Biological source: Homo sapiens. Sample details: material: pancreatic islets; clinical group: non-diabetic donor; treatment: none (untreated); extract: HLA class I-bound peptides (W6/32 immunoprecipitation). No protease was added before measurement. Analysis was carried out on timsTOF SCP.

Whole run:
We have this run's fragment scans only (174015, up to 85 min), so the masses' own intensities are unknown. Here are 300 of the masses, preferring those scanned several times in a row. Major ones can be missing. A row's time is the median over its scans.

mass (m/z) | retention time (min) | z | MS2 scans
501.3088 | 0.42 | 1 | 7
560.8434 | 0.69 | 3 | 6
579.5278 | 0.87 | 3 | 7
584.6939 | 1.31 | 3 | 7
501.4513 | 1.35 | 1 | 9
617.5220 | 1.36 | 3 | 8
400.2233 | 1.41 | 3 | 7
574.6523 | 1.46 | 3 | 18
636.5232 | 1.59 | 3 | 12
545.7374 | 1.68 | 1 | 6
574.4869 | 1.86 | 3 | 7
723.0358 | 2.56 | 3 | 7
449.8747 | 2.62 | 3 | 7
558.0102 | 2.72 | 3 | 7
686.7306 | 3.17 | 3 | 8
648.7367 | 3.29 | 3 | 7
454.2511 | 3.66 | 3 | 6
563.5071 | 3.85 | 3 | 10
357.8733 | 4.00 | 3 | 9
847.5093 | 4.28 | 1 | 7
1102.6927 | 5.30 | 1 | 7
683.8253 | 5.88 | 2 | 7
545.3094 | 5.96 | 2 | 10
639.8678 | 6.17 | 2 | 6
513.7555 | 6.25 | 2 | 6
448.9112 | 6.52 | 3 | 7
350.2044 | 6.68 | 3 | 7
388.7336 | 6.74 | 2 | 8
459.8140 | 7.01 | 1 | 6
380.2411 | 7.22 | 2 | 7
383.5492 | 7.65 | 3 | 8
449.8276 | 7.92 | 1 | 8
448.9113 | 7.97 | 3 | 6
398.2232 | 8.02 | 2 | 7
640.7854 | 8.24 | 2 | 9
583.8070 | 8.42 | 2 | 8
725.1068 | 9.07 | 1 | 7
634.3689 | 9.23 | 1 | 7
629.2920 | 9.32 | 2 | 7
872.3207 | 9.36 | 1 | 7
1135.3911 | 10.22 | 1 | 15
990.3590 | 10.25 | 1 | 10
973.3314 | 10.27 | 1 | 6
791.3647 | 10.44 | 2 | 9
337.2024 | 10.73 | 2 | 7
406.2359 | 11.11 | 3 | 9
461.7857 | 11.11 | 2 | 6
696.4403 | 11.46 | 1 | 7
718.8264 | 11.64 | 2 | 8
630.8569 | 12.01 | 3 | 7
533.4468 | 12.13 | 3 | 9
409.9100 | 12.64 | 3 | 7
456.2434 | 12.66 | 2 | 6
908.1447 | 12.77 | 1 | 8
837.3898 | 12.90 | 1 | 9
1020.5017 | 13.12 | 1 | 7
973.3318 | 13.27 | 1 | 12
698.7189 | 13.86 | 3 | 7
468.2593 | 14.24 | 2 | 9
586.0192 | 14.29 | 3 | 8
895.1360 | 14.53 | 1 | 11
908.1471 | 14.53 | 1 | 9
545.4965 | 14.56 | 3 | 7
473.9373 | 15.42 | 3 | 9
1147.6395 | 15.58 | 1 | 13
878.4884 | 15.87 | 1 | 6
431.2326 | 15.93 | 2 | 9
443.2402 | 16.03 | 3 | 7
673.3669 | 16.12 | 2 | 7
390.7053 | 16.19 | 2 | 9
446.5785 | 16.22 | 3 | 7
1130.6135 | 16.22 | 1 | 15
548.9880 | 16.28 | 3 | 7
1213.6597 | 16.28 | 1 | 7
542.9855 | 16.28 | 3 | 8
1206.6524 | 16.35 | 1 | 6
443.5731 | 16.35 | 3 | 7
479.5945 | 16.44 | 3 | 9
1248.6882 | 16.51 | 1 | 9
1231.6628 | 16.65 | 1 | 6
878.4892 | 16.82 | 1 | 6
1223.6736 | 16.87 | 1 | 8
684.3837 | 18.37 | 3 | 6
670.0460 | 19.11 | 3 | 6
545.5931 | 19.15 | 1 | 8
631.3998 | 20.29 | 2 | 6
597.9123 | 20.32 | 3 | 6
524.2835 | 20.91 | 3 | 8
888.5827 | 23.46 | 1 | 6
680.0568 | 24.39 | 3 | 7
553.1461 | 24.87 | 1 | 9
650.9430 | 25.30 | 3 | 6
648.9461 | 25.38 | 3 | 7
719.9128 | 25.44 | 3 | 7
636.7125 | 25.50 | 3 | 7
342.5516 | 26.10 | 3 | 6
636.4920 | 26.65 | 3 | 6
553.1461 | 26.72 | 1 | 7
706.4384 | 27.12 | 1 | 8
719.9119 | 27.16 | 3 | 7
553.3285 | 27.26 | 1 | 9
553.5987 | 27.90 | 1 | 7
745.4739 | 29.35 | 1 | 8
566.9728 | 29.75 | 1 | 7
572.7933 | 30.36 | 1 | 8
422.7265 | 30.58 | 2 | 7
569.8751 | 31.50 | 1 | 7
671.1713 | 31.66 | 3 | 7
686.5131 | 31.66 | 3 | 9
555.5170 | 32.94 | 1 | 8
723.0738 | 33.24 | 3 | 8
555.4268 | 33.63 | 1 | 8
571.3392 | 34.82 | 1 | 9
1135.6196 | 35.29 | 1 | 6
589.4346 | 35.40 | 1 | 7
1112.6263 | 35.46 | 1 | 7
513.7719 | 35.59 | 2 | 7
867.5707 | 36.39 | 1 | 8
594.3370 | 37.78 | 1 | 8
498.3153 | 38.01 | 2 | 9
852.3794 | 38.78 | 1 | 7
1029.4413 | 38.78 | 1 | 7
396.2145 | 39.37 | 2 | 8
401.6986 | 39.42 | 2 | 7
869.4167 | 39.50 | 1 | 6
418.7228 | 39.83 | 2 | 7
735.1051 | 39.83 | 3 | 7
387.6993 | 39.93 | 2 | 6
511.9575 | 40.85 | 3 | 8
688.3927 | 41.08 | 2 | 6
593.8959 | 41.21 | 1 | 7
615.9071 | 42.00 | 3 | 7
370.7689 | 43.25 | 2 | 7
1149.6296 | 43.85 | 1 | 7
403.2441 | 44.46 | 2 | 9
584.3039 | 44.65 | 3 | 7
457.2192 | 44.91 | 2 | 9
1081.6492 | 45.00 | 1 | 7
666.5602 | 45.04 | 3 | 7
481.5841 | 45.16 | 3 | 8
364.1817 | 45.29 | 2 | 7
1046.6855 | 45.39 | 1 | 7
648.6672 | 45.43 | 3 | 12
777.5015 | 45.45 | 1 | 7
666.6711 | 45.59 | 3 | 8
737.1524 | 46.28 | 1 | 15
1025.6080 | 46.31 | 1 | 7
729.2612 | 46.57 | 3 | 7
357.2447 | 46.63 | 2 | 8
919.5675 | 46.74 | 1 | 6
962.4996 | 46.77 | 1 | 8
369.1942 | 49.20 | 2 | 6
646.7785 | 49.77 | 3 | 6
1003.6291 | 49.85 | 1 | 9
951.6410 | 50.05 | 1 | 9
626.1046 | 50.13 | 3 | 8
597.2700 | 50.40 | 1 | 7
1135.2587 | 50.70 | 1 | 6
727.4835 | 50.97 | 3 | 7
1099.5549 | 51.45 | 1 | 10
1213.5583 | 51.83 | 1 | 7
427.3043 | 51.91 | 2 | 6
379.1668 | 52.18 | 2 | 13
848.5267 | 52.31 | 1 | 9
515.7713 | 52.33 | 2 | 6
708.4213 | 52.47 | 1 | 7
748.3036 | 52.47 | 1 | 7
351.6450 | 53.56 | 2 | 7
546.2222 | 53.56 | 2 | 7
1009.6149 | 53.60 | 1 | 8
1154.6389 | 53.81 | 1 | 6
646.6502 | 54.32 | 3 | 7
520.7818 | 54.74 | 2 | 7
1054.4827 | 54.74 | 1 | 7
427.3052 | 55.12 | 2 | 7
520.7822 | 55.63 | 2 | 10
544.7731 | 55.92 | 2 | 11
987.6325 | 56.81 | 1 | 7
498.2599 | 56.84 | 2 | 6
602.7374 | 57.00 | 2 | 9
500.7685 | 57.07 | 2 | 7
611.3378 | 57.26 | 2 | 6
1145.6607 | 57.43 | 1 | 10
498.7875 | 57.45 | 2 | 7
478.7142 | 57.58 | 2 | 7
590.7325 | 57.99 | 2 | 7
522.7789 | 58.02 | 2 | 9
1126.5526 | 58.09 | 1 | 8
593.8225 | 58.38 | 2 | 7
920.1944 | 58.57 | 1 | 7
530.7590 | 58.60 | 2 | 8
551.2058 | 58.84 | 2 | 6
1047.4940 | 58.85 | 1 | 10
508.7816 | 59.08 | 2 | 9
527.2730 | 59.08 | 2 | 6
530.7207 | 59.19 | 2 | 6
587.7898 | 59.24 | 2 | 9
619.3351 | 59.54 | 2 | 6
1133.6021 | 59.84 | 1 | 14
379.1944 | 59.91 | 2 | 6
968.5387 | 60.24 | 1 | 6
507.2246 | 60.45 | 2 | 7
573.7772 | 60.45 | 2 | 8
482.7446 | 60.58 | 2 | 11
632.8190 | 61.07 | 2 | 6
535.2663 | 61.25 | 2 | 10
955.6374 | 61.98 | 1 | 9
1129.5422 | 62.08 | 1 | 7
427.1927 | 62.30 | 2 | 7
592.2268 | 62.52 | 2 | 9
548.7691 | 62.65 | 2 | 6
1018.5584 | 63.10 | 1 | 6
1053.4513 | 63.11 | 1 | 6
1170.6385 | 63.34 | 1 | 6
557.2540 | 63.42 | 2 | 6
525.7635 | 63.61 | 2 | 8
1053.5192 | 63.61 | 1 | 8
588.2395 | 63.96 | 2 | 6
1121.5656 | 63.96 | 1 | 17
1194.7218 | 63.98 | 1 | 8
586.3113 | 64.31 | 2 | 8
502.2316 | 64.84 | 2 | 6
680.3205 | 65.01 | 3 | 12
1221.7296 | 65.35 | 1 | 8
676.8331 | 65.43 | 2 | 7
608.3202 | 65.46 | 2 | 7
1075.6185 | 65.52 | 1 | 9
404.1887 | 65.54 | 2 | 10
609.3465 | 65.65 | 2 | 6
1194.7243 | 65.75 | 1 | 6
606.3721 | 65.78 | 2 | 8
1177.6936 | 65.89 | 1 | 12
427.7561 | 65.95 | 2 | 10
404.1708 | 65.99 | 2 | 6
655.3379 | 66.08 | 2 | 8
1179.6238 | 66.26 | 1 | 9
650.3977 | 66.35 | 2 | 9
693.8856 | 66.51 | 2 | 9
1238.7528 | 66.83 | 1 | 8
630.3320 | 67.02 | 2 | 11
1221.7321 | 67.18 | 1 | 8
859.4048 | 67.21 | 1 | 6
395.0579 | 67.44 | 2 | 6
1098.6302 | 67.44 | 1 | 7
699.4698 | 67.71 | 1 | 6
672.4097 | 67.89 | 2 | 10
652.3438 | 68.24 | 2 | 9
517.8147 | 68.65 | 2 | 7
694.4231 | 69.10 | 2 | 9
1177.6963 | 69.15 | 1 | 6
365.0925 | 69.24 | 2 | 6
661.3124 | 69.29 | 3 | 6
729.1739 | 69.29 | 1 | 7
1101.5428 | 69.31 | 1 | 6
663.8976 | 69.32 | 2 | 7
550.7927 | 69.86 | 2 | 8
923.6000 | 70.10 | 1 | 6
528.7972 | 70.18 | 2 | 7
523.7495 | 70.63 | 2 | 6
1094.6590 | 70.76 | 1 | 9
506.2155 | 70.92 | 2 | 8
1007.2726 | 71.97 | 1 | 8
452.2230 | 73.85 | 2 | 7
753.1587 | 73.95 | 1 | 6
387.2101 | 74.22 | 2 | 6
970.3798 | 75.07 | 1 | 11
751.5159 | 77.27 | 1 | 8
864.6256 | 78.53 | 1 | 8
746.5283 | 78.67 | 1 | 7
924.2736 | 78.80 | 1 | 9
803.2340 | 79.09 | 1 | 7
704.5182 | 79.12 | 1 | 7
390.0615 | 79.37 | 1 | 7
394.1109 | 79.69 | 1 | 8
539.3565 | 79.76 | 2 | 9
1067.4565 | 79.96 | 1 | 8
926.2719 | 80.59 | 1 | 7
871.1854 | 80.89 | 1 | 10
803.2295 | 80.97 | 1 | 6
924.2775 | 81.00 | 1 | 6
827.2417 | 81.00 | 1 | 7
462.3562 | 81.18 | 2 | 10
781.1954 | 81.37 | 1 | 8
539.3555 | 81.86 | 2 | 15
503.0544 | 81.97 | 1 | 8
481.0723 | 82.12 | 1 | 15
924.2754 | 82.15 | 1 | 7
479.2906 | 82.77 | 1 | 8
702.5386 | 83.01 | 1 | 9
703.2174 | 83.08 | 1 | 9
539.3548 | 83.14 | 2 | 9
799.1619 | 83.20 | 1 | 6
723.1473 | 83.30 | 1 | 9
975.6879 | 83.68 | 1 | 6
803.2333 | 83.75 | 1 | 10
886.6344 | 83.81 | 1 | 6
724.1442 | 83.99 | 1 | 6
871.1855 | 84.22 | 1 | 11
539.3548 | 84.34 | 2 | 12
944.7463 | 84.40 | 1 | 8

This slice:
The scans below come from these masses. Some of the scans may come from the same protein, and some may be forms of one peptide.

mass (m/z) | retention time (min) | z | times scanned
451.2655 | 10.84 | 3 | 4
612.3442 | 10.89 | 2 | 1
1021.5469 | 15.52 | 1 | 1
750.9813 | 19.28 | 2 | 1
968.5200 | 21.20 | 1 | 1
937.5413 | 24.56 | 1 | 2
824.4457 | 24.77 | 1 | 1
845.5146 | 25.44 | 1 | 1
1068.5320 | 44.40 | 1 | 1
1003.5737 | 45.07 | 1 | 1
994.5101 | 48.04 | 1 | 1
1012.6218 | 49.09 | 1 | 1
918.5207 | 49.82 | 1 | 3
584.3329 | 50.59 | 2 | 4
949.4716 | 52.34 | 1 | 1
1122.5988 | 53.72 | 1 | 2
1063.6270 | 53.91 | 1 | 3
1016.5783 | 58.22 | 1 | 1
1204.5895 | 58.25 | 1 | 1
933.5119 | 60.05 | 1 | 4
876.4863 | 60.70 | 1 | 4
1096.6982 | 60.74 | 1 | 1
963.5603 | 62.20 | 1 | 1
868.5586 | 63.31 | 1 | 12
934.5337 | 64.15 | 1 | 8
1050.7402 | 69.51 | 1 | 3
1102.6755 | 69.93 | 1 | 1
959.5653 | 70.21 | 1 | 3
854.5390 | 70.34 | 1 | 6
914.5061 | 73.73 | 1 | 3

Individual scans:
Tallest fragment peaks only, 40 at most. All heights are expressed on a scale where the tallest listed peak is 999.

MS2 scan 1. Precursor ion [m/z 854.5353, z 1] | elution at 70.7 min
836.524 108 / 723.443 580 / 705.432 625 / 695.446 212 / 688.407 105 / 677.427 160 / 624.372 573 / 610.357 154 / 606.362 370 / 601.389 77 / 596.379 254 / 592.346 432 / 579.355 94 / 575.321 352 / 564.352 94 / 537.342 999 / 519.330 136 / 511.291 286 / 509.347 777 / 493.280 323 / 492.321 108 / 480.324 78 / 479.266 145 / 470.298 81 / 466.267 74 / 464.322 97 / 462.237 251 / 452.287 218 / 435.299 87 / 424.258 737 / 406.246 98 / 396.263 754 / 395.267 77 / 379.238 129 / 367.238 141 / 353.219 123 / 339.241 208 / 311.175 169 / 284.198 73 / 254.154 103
Match: GPVGLLSVL
ID confidence: 90%
Close rivals: GVPVASVLL (prob. 10%)
More than one sequence is compatible with the scan.
Protein: Squalene monooxygenase (SQLE, Q14534)
Annotation for the first candidate: y6 = 601.389, b3 = 254.154, b4 = 311.175, b5 = 424.258, b6 = 537.342, b7 = 624.372, b8 = 723.443, b5-H2O = 406.246, b6-H2O = 519.330, b7-H2O = 606.362, b8-H2O = 705.432, a5 = 396.263, a6 = 509.347, a7 = 596.379, a8 = 695.446, precursor-H2O = 836.524, internal GLL = 284.198, internal PVGL = 367.238, internal PVGLL = 480.324

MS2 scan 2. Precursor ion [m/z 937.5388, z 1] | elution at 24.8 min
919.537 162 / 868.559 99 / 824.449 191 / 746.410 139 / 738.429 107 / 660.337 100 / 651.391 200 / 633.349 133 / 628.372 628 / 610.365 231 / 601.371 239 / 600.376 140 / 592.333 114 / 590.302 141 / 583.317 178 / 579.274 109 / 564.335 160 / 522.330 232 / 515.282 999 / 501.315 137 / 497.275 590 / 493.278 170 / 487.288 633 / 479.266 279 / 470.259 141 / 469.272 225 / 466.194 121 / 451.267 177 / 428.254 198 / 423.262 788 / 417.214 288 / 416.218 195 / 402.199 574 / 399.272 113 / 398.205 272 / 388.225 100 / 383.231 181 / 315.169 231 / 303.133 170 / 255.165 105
Match: LSSGAVLYK
ID confidence: 95%
Protein: Squalene monooxygenase (SQLE, Q14534)
Annotation: y3 = 423.262, y4 = 522.330, y8 = 824.449, b5 = 416.218, b6 = 515.282, b7 = 628.372, y6-NH3 = 633.349, b5-H2O = 398.205, b6-H2O = 497.275, b7-H2O = 610.365, a5 = 388.225, a6 = 487.288, a7 = 600.376, precursor-H2O = 919.537, internal SSGA = 303.133, internal SGAV = 315.169

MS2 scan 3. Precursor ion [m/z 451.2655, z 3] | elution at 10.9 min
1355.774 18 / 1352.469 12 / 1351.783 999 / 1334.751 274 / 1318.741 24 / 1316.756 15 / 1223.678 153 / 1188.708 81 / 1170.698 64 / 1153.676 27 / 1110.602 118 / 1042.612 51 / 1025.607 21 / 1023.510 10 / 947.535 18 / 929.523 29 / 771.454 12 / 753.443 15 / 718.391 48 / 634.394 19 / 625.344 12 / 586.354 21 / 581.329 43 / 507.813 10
Match: KLYTKHGTLKY
ID confidence: 99%
Protein: BOS complex subunit NOMO1 (NOMO1, Q15155) (or a close relative)
Annotation: y5 = 581.329, y6 = 718.391, y8 = 947.535, y9 = 1110.602, y10 = 1223.678, b5 = 634.394, b6 = 771.454, b8 = 929.523, b9 = 1042.612, b10 = 1170.698, b6-H2O = 753.443, b10-NH3 = 1153.676, precursor = 1351.783

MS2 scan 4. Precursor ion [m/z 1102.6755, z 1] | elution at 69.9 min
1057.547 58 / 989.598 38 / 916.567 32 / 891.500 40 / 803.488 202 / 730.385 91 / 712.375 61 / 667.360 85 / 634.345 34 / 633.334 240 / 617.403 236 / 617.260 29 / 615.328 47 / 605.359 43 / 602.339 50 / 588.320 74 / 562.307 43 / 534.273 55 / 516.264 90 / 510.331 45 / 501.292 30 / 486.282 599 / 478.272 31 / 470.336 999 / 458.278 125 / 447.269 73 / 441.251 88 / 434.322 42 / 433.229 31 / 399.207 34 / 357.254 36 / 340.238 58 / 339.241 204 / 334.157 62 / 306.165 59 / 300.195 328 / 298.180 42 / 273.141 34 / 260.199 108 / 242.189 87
Match: SVIWFPLKI
ID confidence: 99%
Protein: Proteinase-activated receptor 2 (F2RL1, P55085)
Annotation: y2 = 260.199, y4 = 470.336, y5 = 617.403, y6 = 803.488, y7 = 916.567, b3 = 300.195, b4 = 486.282, b5 = 633.334, b6 = 730.385, y2-H2O = 242.189, b5-H2O = 615.328, b6-H2O = 712.375, a4 = 458.278, internal WF-CO = 306.165, internal WF = 334.157, internal PLK = 339.241, internal PLK isotope = 340.238, b5 isotope = 634.345

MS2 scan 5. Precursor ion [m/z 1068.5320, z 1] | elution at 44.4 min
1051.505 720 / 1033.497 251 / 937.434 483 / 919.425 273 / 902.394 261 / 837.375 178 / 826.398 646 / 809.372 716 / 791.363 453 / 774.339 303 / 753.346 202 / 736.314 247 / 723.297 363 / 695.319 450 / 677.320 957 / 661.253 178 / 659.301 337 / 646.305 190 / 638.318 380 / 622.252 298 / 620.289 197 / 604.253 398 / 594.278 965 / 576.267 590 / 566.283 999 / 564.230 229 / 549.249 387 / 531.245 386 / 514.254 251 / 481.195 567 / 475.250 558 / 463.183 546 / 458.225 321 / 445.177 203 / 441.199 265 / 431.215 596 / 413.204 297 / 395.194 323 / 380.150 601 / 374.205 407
Match: TLTDYTNQL
ID confidence: 99%
Protein: DCC-interacting protein 13-beta (APPL2, Q8NEU8)
Annotation: y3 = 374.205, y4 = 475.250, y5 = 638.318, y6 = 753.346, b4 = 431.215, b5 = 594.278, b6 = 695.319, b7 = 809.372, b8 = 937.434, y4-NH3 = 458.225, y6-NH3 = 736.314, y7-NH3 = 837.375, b4-H2O = 413.204, b5-H2O = 576.267, b6-H2O = 677.320, b7-H2O = 791.363, b8-H2O = 919.425, a5 = 566.283, precursor-NH3 = 1051.505, internal TDY = 380.150, internal TDYT = 481.195

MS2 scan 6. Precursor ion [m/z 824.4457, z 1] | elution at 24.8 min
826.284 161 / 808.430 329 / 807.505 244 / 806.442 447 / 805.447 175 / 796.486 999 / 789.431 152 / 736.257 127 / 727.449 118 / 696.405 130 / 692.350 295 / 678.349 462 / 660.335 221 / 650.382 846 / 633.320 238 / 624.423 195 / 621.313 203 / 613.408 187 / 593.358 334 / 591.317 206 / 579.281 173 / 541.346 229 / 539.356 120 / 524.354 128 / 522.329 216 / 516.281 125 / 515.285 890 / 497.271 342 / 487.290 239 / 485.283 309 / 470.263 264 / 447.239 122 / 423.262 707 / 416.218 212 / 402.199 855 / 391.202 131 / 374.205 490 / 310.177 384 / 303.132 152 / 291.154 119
Against scan 2, this peptide measures about 113.09 Da lighter. Recurring here: scan 2's y3 and y4. Shifted by that mass: scan 2's b5 to 303.132 (b4 here), b6 to 402.199 (b5 here), b7 to 515.285 (b6 here).
Match: SSGAVLYK
ID confidence: 90%
Protein: Squalene monooxygenase (SQLE, Q14534)
Annotation: y2 = 310.177, y3 = 423.262, y4 = 522.329, y6 = 650.382, b4 = 303.132, b5 = 402.199, b6 = 515.285, b7 = 678.349, b6-H2O = 497.271, b7-H2O = 660.335, a5 = 374.205, a6 = 487.290, precursor-H2O = 806.442, b6 isotope = 516.281

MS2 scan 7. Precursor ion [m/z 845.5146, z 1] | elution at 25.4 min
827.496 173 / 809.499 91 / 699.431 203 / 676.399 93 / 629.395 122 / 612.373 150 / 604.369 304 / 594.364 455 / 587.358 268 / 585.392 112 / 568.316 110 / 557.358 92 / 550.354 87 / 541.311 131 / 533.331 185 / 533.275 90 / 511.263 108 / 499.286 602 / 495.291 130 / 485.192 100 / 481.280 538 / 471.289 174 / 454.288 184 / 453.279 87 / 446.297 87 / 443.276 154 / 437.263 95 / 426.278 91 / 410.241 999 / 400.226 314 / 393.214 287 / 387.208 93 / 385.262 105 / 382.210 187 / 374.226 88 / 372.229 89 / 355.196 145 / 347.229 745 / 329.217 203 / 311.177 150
Match: GLAASVISK
ID confidence: 98%
Protein: Zinc transporter 7 (SLC30A7, Q8NEW0)
Annotation: y3 = 347.229, y4 = 446.297, y5 = 533.331, y6 = 604.369, b5 = 400.226, b6 = 499.286, b7 = 612.373, y3-H2O = 329.217, b5-H2O = 382.210, b6-H2O = 481.280, b7-H2O = 594.364, a5 = 372.229, a6 = 471.289, precursor-H2O = 827.496

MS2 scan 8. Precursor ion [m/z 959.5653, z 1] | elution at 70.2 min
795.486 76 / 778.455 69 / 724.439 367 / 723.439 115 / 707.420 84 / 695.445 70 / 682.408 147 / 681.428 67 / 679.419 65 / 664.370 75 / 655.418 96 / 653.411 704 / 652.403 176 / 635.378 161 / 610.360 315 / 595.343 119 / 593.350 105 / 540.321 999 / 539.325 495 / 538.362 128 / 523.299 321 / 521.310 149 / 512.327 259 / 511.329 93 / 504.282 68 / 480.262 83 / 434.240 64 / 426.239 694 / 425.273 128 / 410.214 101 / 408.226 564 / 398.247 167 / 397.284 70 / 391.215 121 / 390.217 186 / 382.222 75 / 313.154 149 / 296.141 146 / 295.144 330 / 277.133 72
Match: NPTLILAAF
ID confidence: 99%
Protein: Procathepsin L (CTSL, P07711)
Annotation: b3 = 313.154, b4 = 426.239, b5 = 539.325, b6 = 652.403, b4-H2O = 408.226, b5-H2O = 521.310, b6-NH3 = 635.378, a4 = 398.247, a5 = 511.329, internal PTLIL = 538.362

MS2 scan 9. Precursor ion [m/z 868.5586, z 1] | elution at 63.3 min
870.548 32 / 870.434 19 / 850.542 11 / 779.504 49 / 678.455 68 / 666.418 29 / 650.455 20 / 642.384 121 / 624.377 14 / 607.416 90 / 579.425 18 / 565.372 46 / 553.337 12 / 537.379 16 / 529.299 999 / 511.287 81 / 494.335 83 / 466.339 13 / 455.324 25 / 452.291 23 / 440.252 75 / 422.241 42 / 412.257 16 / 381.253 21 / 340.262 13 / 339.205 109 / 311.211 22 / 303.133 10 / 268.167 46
Match: LLIPGLATA
ID confidence: 99%
Protein: NADH dehydrogenase [ubiquinone] 1 alpha subcomplex subunit 1 (NDUFA1, O15239)
Annotation: y6 = 529.299, y7 = 642.384, b3 = 340.262, b5 = 494.335, b6 = 607.416, b7 = 678.455, b8 = 779.504, y6-H2O = 511.287, y7-H2O = 624.377, a5 = 466.339, a6 = 579.425, a7 = 650.455, precursor-H2O = 850.542, internal IPG = 268.167, internal PGLA = 339.205, internal LIPG = 381.253, internal PGLAT = 440.252

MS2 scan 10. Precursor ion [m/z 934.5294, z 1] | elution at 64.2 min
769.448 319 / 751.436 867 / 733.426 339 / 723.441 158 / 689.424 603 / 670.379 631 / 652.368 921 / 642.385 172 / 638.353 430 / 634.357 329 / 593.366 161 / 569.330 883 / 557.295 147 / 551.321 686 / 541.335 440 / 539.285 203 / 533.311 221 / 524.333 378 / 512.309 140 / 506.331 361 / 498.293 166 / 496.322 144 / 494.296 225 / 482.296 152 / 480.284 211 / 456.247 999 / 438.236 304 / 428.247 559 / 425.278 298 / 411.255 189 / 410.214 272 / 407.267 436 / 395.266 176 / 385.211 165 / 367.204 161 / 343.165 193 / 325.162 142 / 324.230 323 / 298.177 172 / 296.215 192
Match: ASSPLITVF
ID confidence: 99%
Protein: BOS complex subunit NOMO1 (NOMO1, Q15155) (or a close relative)
Annotation: y6 = 689.424, b4 = 343.165, b5 = 456.247, b6 = 569.330, b7 = 670.379, b8 = 769.448, b5-H2O = 438.236, b6-H2O = 551.321, b7-H2O = 652.368, b8-H2O = 751.436, a5 = 428.247, a6 = 541.335, a7 = 642.385, internal SPL = 298.177, internal PLI = 324.230, internal SSPL = 385.211, internal SPLI = 411.255, internal PLIT = 425.278

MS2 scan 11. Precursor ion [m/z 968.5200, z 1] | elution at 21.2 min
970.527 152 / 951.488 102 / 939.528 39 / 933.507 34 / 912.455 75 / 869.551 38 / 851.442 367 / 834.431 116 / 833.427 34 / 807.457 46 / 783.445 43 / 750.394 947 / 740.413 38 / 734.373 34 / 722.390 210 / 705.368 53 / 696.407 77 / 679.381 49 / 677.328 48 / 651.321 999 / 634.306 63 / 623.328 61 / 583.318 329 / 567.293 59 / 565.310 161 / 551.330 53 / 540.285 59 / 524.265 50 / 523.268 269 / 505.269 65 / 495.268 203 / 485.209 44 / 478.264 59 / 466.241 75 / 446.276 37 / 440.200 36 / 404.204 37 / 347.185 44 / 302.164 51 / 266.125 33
Match: GQSIHQVTV
ID confidence: 99%
Protein: Signal transducing adapter molecule 2 (STAM2, O75886)
Annotation: y4 = 446.276, y5 = 583.318, y6 = 696.407, y7 = 783.445, b5 = 523.268, b6 = 651.321, b7 = 750.394, b8 = 851.442, y5-H2O = 565.310, y6-NH3 = 679.381, b5-H2O = 505.269, b6-NH3 = 634.306, b8-H2O = 833.427, b8-NH3 = 834.431, a5 = 495.268, a6 = 623.328, a7 = 722.390, precursor-NH3 = 951.488, internal HQ = 266.125, internal QSIH = 466.241, b5 isotope = 524.265

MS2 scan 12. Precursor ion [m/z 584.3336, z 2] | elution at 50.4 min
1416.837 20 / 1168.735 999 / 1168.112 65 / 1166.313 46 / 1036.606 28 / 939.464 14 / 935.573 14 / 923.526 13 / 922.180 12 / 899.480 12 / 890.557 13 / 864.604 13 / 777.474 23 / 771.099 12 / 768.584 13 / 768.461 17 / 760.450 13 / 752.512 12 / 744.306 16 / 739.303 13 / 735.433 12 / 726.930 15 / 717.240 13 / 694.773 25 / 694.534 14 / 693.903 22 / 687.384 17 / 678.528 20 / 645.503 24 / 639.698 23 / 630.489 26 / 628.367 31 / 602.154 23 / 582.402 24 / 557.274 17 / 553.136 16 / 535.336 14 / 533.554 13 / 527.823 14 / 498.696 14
Match: no reliable match

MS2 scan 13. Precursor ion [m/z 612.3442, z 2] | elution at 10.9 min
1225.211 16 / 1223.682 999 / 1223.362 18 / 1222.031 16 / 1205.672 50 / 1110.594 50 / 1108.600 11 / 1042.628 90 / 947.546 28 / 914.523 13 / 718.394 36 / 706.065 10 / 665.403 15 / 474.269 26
Compared with scan 3, this peptide measures about 128.10 Da lighter. Shared peaks include scan 3's y6, y8 and y9. Moved by the same mass: that scan's b9 to 914.523 (b8 here).
Match: LYTKHGTLKY
ID confidence: 99%
Protein: BOS complex subunit NOMO1 (NOMO1, Q15155) (or a close relative)
Annotation: y6 = 718.394, y8 = 947.546, y8^2+ = 474.269, y9 = 1110.594, b8 = 914.523, b9 = 1042.628, precursor = 1223.682

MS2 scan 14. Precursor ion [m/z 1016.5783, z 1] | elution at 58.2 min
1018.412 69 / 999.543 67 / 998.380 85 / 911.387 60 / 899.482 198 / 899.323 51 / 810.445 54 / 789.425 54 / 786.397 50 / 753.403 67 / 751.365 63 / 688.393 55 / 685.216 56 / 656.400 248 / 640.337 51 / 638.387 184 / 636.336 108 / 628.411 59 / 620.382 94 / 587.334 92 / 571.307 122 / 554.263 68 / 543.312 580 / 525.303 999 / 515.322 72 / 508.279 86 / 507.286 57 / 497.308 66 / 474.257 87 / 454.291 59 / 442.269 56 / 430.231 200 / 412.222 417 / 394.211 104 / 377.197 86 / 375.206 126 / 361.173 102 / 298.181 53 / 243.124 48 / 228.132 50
Match: NLTTIINEV
ID confidence: 99%
Protein: SCAN domain-containing protein 3 (SCAND3, Q6R2W3)
Annotation: y3 = 361.173, y4 = 474.257, y5 = 587.334, y6 = 688.393, y7 = 789.425, b2 = 228.132, b4 = 430.231, b5 = 543.312, b6 = 656.400, b8 = 899.482, b4-H2O = 412.222, b5-H2O = 525.303, b6-H2O = 638.387, b7-NH3 = 753.403, a5 = 515.322, a6 = 628.411, precursor-NH3 = 999.543, internal TIIN = 442.269

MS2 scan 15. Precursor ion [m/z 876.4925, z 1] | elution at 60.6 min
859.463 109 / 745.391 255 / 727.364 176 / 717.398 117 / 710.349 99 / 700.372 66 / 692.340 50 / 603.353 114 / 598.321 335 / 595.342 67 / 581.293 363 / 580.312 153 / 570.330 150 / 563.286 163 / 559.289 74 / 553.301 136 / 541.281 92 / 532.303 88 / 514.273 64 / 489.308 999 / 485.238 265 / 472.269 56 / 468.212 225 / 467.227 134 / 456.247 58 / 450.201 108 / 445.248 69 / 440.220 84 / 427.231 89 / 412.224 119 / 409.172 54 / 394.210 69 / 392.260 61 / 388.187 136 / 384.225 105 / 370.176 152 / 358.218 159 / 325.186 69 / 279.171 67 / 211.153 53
Match: SVSNPLFL
ID confidence: 99%
Protein: Exostosin-2 (EXT2, Q93063)
Annotation: y2 = 279.171, y3 = 392.260, y4 = 489.308, y5 = 603.353, b4 = 388.187, b5 = 485.238, b6 = 598.321, b7 = 745.391, b4-H2O = 370.176, b5-H2O = 467.227, b5-NH3 = 468.212, b6-H2O = 580.312, b6-NH3 = 581.293, a6 = 570.330, a7 = 717.398, precursor-NH3 = 859.463, internal NPL = 325.186, internal PLF = 358.218, internal SNPL = 412.224

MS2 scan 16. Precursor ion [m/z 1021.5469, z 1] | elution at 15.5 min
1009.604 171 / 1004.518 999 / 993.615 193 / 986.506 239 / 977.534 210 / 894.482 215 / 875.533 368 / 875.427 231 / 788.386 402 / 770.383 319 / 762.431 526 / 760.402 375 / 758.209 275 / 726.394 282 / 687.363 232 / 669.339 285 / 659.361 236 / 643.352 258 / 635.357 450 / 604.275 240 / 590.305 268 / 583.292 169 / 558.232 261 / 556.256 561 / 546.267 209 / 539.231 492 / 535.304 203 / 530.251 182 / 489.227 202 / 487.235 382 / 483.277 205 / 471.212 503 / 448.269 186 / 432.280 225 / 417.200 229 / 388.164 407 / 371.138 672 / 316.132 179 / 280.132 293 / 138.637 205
Match: QMQVSLTSK
ID confidence: 99%
Protein: Proteinase-activated receptor 2 (F2RL1, P55085)
Annotation: y4 = 448.269, y5 = 535.304, y7 = 762.431, b3 = 388.164, b4 = 487.235, b6 = 687.363, b7 = 788.386, b8 = 875.427, b5-H2O = 556.256, b6-H2O = 669.339, b7-H2O = 770.383, a6 = 659.361, a7 = 760.402, precursor-NH3 = 1004.518

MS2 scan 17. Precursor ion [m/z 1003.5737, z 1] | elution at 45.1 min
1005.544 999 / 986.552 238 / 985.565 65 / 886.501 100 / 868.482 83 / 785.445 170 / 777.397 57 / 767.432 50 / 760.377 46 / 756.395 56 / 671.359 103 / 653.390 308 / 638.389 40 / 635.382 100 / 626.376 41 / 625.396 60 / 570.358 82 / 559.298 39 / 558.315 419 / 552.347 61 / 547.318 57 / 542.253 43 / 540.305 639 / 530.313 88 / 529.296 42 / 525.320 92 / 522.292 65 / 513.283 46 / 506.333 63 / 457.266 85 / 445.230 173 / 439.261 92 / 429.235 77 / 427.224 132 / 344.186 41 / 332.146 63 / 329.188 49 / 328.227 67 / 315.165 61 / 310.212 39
Match: ILTETINTV
ID confidence: 99%
Protein: General vesicular transport factor p115 (USO1, O60763)
Annotation: y5 = 547.318, y7 = 777.397, b3 = 328.227, b4 = 457.266, b5 = 558.315, b7 = 785.445, b8 = 886.501, y3-H2O = 315.165, y4-NH3 = 429.235, y5-H2O = 529.296, y7-NH3 = 760.377, b4-H2O = 439.261, b5-H2O = 540.305, b6-H2O = 653.390, b7-H2O = 767.432, b8-H2O = 868.482, precursor-H2O = 985.565, precursor-NH3 = 986.552, internal TIN = 329.188, internal TET = 332.146, internal LTE = 344.186, internal LTET = 445.230

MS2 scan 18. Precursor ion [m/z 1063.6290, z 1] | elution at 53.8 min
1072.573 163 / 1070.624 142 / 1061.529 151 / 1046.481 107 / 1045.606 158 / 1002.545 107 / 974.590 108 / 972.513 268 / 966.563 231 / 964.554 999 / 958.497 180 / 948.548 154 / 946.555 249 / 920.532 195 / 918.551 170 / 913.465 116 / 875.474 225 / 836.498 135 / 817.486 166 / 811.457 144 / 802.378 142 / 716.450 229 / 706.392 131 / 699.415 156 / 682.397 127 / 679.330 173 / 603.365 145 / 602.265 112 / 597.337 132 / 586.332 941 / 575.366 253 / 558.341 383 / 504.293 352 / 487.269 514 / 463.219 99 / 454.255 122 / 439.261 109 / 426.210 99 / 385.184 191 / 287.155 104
Match: SLFRVITEV
ID confidence: 99%
Protein: Exostosin-2 (EXT2, Q93063)
Annotation: b4 = 504.293, b5 = 603.365, b6 = 716.450, b7 = 817.486, b8 = 946.555, b4-NH3 = 487.269, b5-NH3 = 586.332, b6-NH3 = 699.415, a5 = 575.366, a8 = 918.551, precursor-H2O = 1045.606

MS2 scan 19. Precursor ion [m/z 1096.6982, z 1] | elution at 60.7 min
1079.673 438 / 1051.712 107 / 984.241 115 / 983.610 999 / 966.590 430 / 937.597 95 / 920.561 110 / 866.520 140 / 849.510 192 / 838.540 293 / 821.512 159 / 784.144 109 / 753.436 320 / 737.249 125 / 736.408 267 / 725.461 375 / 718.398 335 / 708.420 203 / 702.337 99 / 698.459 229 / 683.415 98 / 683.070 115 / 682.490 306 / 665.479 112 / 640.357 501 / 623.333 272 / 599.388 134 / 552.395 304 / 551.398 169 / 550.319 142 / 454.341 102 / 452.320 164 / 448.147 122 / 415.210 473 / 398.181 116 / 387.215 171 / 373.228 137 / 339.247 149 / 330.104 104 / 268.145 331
Match: [Gln->pyro-Glu]-QRFPKILVL
ID confidence: 99%
Protein: Ubiquitin carboxyl-terminal hydrolase 2 (USP2, O75604)
Annotation: y6 = 682.490, b2 = 268.145, b3 = 415.210, b5 = 640.357, b6 = 753.436, b7 = 866.520, y6-NH3 = 665.479, b5-NH3 = 623.333, b6-NH3 = 736.408, b7-NH3 = 849.510, a3 = 387.215, a7 = 838.540, precursor-NH3 = 1079.673, internal FPK = 373.228, internal PKIL = 452.320, internal KILV = 454.341, internal PKILV = 551.398

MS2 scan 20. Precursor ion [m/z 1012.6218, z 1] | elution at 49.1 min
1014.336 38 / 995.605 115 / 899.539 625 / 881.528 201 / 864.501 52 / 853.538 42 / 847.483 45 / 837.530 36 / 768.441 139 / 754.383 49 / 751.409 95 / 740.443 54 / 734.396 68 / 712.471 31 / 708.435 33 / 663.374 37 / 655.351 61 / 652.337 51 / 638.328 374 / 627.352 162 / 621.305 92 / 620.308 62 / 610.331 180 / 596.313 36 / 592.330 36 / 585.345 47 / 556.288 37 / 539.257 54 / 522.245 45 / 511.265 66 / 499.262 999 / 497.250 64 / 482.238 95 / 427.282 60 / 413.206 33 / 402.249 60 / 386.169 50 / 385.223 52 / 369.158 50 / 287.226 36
Match: IRNDGVLLL
ID confidence: 99%
Protein: General vesicular transport factor p115 (USO1, O60763)
Annotation: y8 = 899.539, b4 = 499.262, b5 = 556.288, b6 = 655.351, b7 = 768.441, b8 = 881.528, b4-NH3 = 482.238, b5-NH3 = 539.257, b6-NH3 = 638.328, b7-NH3 = 751.409, b8-NH3 = 864.501, a7 = 740.443, a8 = 853.538, precursor-NH3 = 995.605, internal NDGV = 386.169

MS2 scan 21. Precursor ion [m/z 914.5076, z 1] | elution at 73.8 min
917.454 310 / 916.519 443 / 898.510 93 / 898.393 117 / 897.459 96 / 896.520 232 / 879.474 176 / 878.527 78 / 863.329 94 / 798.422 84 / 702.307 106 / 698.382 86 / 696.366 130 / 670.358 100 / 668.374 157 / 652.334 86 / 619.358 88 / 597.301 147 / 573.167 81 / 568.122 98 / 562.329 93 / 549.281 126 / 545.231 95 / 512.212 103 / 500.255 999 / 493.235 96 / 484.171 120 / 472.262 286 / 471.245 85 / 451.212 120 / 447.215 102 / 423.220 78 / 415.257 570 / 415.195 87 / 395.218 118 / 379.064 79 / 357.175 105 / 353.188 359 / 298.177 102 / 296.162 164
Match: [Gln->pyro-Glu]-QLAGFPVTV
ID confidence: 99%
Protein: Signal transducing adapter molecule 2 (STAM2, O75886)
Annotation: y4 = 415.257, y5 = 562.329, y6 = 619.358, b3 = 296.162, b4 = 353.188, b5 = 500.255, b6 = 597.301, b7 = 696.366, a5 = 472.262, a7 = 668.374, precursor-H2O = 896.520, precursor-NH3 = 897.459, internal PVT = 298.177

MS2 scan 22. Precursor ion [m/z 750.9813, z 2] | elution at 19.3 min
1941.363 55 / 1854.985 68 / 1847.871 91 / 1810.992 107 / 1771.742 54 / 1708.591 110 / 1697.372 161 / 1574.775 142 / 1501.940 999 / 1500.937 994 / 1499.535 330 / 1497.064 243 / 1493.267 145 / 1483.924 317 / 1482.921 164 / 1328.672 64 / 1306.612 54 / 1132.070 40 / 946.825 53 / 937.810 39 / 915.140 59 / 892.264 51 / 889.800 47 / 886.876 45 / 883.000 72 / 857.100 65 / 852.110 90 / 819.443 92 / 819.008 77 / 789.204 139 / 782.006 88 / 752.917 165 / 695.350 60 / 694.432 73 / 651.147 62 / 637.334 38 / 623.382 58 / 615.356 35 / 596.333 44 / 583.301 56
Match: no peptide assigned

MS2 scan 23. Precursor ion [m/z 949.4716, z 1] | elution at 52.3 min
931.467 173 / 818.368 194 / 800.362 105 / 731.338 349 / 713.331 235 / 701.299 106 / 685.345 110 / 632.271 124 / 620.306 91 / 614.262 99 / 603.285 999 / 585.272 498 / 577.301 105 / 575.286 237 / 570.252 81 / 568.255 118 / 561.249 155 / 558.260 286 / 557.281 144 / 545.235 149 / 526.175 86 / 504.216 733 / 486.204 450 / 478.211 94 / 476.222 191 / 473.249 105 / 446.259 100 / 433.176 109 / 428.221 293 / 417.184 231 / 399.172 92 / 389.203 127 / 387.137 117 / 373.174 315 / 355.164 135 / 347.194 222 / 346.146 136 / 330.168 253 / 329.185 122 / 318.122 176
Match: SVADMVQSI
ID confidence: 95%
Protein: DCC-interacting protein 13-beta (APPL2, Q8NEU8)
Annotation: y3 = 347.194, y4 = 446.259, y5 = 577.301, b4 = 373.174, b5 = 504.216, b6 = 603.285, b7 = 731.338, b8 = 818.368, y3-H2O = 329.185, b4-H2O = 355.164, b5-H2O = 486.204, b6-H2O = 585.272, b7-H2O = 713.331, b8-H2O = 800.362, a5 = 476.222, a6 = 575.286, precursor-H2O = 931.467, internal DMV = 346.146, internal VADM = 417.184

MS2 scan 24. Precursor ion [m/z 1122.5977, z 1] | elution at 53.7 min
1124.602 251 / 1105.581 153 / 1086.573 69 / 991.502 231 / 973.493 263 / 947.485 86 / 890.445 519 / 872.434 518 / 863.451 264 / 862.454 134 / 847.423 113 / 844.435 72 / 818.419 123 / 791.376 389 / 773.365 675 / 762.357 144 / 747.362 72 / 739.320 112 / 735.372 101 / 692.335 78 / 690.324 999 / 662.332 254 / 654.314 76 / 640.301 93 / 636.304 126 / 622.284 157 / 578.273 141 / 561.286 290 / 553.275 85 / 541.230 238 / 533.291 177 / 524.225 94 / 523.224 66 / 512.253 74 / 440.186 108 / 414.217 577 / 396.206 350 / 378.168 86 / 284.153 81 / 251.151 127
Match: HLYFETVTI
ID confidence: 99%
Protein: BOS complex subunit NOMO1 (NOMO1, Q15155) (or a close relative)
Annotation: y7 = 872.434, b2 = 251.151, b3 = 414.217, b4 = 561.286, b5 = 690.324, b6 = 791.376, b7 = 890.445, b8 = 991.502, b6-H2O = 773.365, b8-H2O = 973.493, a4 = 533.291, a5 = 662.332, a7 = 862.454, precursor-NH3 = 1105.581, internal FET = 378.168, internal YFE = 440.186, internal YFET = 541.230, internal LYFE = 553.275

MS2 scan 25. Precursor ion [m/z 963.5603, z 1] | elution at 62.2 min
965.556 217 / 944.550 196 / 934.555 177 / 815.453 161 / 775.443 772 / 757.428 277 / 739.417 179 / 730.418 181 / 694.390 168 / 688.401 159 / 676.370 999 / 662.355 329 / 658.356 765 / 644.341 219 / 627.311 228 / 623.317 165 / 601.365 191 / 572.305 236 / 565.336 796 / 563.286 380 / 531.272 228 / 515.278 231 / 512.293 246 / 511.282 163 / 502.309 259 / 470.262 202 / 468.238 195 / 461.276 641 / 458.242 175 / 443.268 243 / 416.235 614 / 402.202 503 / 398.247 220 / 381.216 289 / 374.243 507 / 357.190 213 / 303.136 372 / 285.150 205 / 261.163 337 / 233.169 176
Match: FLLSSQVGL
ID confidence: 99%
Protein: Exostosin-2 (EXT2, Q93063)
Annotation: y4 = 416.235, b2 = 261.163, b3 = 374.243, b4 = 461.276, b6 = 676.370, b7 = 775.443, y4-H2O = 398.247, y6-H2O = 572.305, b4-H2O = 443.268, b6-H2O = 658.356, b7-H2O = 757.428, b8-NH3 = 815.453, a2 = 233.169, internal SSQ = 303.136, internal SSQV = 402.202

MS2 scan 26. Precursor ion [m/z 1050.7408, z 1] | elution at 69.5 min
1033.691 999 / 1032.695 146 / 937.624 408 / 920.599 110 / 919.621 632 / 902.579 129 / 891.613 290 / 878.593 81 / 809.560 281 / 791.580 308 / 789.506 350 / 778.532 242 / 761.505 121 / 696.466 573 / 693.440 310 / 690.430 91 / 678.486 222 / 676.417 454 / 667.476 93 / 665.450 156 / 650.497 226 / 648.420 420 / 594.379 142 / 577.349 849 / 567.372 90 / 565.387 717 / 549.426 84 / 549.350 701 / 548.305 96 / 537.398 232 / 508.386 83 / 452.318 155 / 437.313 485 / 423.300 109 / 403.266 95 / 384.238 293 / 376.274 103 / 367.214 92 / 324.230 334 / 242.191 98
Match: KLIPLLLQL
ID confidence: 90%
Close rivals: LLPLKLLQL (prob. 5%)
More than one sequence is compatible with the scan.
Protein: BOS complex subunit NOMO1 (NOMO1, Q15155) (or a close relative)
Annotation for the first candidate: y6 = 696.466, y7 = 809.560, b2 = 242.191, b4 = 452.318, b5 = 565.387, b6 = 678.486, b7 = 791.580, b8 = 919.621, b8-NH3 = 902.579, a6 = 650.497, precursor-H2O = 1032.695, precursor-NH3 = 1033.691, internal LIP = 324.230, internal LIPL = 437.313

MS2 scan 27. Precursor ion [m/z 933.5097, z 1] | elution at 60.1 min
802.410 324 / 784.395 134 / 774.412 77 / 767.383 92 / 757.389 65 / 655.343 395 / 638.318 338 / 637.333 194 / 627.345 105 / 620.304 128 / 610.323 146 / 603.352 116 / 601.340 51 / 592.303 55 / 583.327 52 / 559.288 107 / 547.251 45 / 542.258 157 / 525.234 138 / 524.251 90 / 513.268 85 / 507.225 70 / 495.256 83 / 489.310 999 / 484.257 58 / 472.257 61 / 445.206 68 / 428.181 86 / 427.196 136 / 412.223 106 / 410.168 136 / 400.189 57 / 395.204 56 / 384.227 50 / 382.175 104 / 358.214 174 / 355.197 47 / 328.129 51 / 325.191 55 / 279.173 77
Relative to scan 15, this peptide measures about 57.02 Da heavier. The peaks in common include that scan's y2, y4 and y5. Moved by the same mass: that scan's b4 to 445.206 (b5 here), b5 to 542.258 (b6 here), b6 to 655.343 (b7 here), b7 to 802.410 (b8 here).
Match: GSVSNPLFL
ID confidence: 99%
Protein: Exostosin-2 (EXT2, Q93063)
Annotation: y2 = 279.173, y4 = 489.310, y5 = 603.352, b5 = 445.206, b6 = 542.258, b7 = 655.343, b8 = 802.410, b5-H2O = 427.196, b5-NH3 = 428.181, b6-H2O = 524.251, b6-NH3 = 525.234, b7-H2O = 637.333, b7-NH3 = 638.318, b8-H2O = 784.395, a7 = 627.345, a8 = 774.412, internal NPL = 325.191, internal PLF = 358.214, internal SNPL = 412.223, internal NPLF = 472.257

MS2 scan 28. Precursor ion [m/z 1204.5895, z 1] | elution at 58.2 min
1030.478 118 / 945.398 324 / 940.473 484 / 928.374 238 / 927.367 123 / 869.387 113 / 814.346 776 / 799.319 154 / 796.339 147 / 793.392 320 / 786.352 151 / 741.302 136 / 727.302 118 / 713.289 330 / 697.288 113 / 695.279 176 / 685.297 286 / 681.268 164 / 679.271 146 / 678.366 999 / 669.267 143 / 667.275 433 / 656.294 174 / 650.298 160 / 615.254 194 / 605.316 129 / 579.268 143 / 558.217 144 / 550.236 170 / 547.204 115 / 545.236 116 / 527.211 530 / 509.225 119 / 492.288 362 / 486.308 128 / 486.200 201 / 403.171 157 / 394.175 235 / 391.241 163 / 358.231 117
Match: YTFDWTMLK
ID confidence: 99%
Protein: Casein kinase I isoform alpha-like (CSNK1A1L, Q8N752) (or a close relative)
Annotation: y3 = 391.241, y4 = 492.288, y5 = 678.366, y6 = 793.392, y7 = 940.473, b4 = 527.211, b5 = 713.289, b6 = 814.346, b7 = 945.398, b5-H2O = 695.279, b6-H2O = 796.339, b7-H2O = 927.367, a5 = 685.297, a6 = 786.352, internal TFDW = 550.236

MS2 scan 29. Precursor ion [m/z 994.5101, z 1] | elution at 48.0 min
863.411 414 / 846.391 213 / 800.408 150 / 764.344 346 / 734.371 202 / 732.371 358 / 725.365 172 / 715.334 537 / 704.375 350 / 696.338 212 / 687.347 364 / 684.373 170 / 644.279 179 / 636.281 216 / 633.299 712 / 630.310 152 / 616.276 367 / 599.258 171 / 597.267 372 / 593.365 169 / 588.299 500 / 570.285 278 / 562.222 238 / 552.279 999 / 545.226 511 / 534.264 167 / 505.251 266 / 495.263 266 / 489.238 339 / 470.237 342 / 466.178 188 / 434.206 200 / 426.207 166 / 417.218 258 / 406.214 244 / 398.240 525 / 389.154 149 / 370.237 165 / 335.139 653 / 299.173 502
Match: AQVVNGYMI
ID confidence: 99%
Protein: Squalene monooxygenase (SQLE, Q14534)
Annotation: y3 = 426.207, y5 = 597.267, y6 = 696.338, b3 = 299.173, b4 = 398.240, b7 = 732.371, b8 = 863.411, b5-NH3 = 495.263, b6-NH3 = 552.279, b7-NH3 = 715.334, b8-NH3 = 846.391, a7 = 704.375, internal NGY = 335.139, internal VNGY = 434.206, internal NGYM = 466.178

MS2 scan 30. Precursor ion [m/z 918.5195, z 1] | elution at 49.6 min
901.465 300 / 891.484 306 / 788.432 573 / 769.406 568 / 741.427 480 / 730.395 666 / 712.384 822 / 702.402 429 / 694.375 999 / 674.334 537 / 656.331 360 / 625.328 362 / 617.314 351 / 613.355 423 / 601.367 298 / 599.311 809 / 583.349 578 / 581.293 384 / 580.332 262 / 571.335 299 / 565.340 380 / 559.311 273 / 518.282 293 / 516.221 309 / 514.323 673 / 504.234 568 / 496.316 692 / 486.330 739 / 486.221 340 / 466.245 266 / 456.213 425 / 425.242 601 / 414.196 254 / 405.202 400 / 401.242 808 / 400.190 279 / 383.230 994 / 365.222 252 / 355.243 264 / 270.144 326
Match: ILSSISEGL
ID confidence: 60%
Close rivals: VLTSISEGL (prob. 30%)
More than one sequence is compatible with the scan.
Protein: Exportin-7 (XPO7, Q9UIA9), if the peptide is right
Annotation for the first candidate: y4 = 405.202, y5 = 518.282, b4 = 401.242, b5 = 514.323, b6 = 601.367, b7 = 730.395, y7-H2O = 674.334, b4-H2O = 383.230, b5-H2O = 496.316, b6-H2O = 583.349, b7-H2O = 712.384, b8-H2O = 769.406, a5 = 486.330, a7 = 702.402, precursor-NH3 = 901.465

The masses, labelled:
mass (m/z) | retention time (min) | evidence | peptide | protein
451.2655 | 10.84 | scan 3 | KLYTKHGTLKY | NOMO1 (or a close relative)
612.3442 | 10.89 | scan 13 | LYTKHGTLKY | NOMO1 (or a close relative)
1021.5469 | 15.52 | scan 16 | QMQVSLTSK | F2RL1
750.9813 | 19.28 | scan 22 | unassigned | -
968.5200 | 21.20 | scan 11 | GQSIHQVTV | STAM2
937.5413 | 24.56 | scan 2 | LSSGAVLYK | SQLE
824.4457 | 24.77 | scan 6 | SSGAVLYK | SQLE
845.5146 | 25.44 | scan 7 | GLAASVISK | SLC30A7
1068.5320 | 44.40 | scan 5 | TLTDYTNQL | APPL2
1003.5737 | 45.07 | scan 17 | ILTETINTV | USO1
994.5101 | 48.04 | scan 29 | AQVVNGYMI | SQLE
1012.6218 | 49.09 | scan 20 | IRNDGVLLL | USO1
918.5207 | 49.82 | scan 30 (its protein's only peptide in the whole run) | ILSSISEGL (uncertain) | XPO7, if the peptide is right (rests on one peptide)
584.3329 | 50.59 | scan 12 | unassigned | -
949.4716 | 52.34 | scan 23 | SVADMVQSI | APPL2
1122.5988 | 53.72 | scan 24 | HLYFETVTI | NOMO1 (or a close relative)
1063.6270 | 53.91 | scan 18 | SLFRVITEV | EXT2
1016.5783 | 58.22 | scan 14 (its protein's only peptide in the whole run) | NLTTIINEV | SCAND3 (rests on one peptide)
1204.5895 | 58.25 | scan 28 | YTFDWTMLK | CSNK1A1L (or a close relative)
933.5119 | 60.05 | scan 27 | GSVSNPLFL | EXT2
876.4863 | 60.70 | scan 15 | SVSNPLFL | EXT2
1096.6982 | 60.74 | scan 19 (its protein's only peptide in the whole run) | [Gln->pyro-Glu]-QRFPKILVL | USP2 (rests on one peptide)
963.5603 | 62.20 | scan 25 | FLLSSQVGL | EXT2
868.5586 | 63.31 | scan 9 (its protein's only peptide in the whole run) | LLIPGLATA | NDUFA1 (rests on one peptide)
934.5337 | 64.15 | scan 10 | ASSPLITVF | NOMO1 (or a close relative)
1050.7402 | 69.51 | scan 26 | KLIPLLLQL | NOMO1 (or a close relative)
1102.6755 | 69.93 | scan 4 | SVIWFPLKI | F2RL1
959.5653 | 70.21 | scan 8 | NPTLILAAF | CTSL
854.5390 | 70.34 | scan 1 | GPVGLLSVL | SQLE
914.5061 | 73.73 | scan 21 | [Gln->pyro-Glu]-QLAGFPVTV | STAM2

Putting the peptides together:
- Scans 1, 2, 6 and 29: 4 peptides of Squalene monooxygenase (SQLE, Q14534). These scans cover residues 189-197, 504-512 and 548-556 of its 574 residues.
- Scans 3, 10, 13, 24 and 26: 5 peptides of BOS complex subunit NOMO1 (NOMO1, Q15155). These scans cover residues 57-67, 383-391, 823-831 and 1179-1187 of its 1222 residues. Each could also come from a close relative.
- Scans 4 and 16: 2 peptides of Proteinase-activated receptor 2 (F2RL1, P55085). These scans cover residues 124-132 and 369-377 of its 397 residues.
- Scans 5 and 23: 2 peptides of DCC-interacting protein 13-beta (APPL2, Q8NEU8). These scans cover residues 32-40 and 228-236 of its 664 residues.
- Scans 11 and 21: 2 peptides of Signal transducing adapter molecule 2 (STAM2, O75886). These scans cover residues 406-414 and 499-507 of its 525 residues.
- Scans 15, 18, 25 and 27: 4 peptides of Exostosin-2 (EXT2, Q93063). These scans cover residues 253-261, 438-446 and 468-476 of its 718 residues.
- Scans 17 and 20: 2 peptides of General vesicular transport factor p115 (USO1, O60763). These scans cover residues 182-190 and 329-337 of its 962 residues.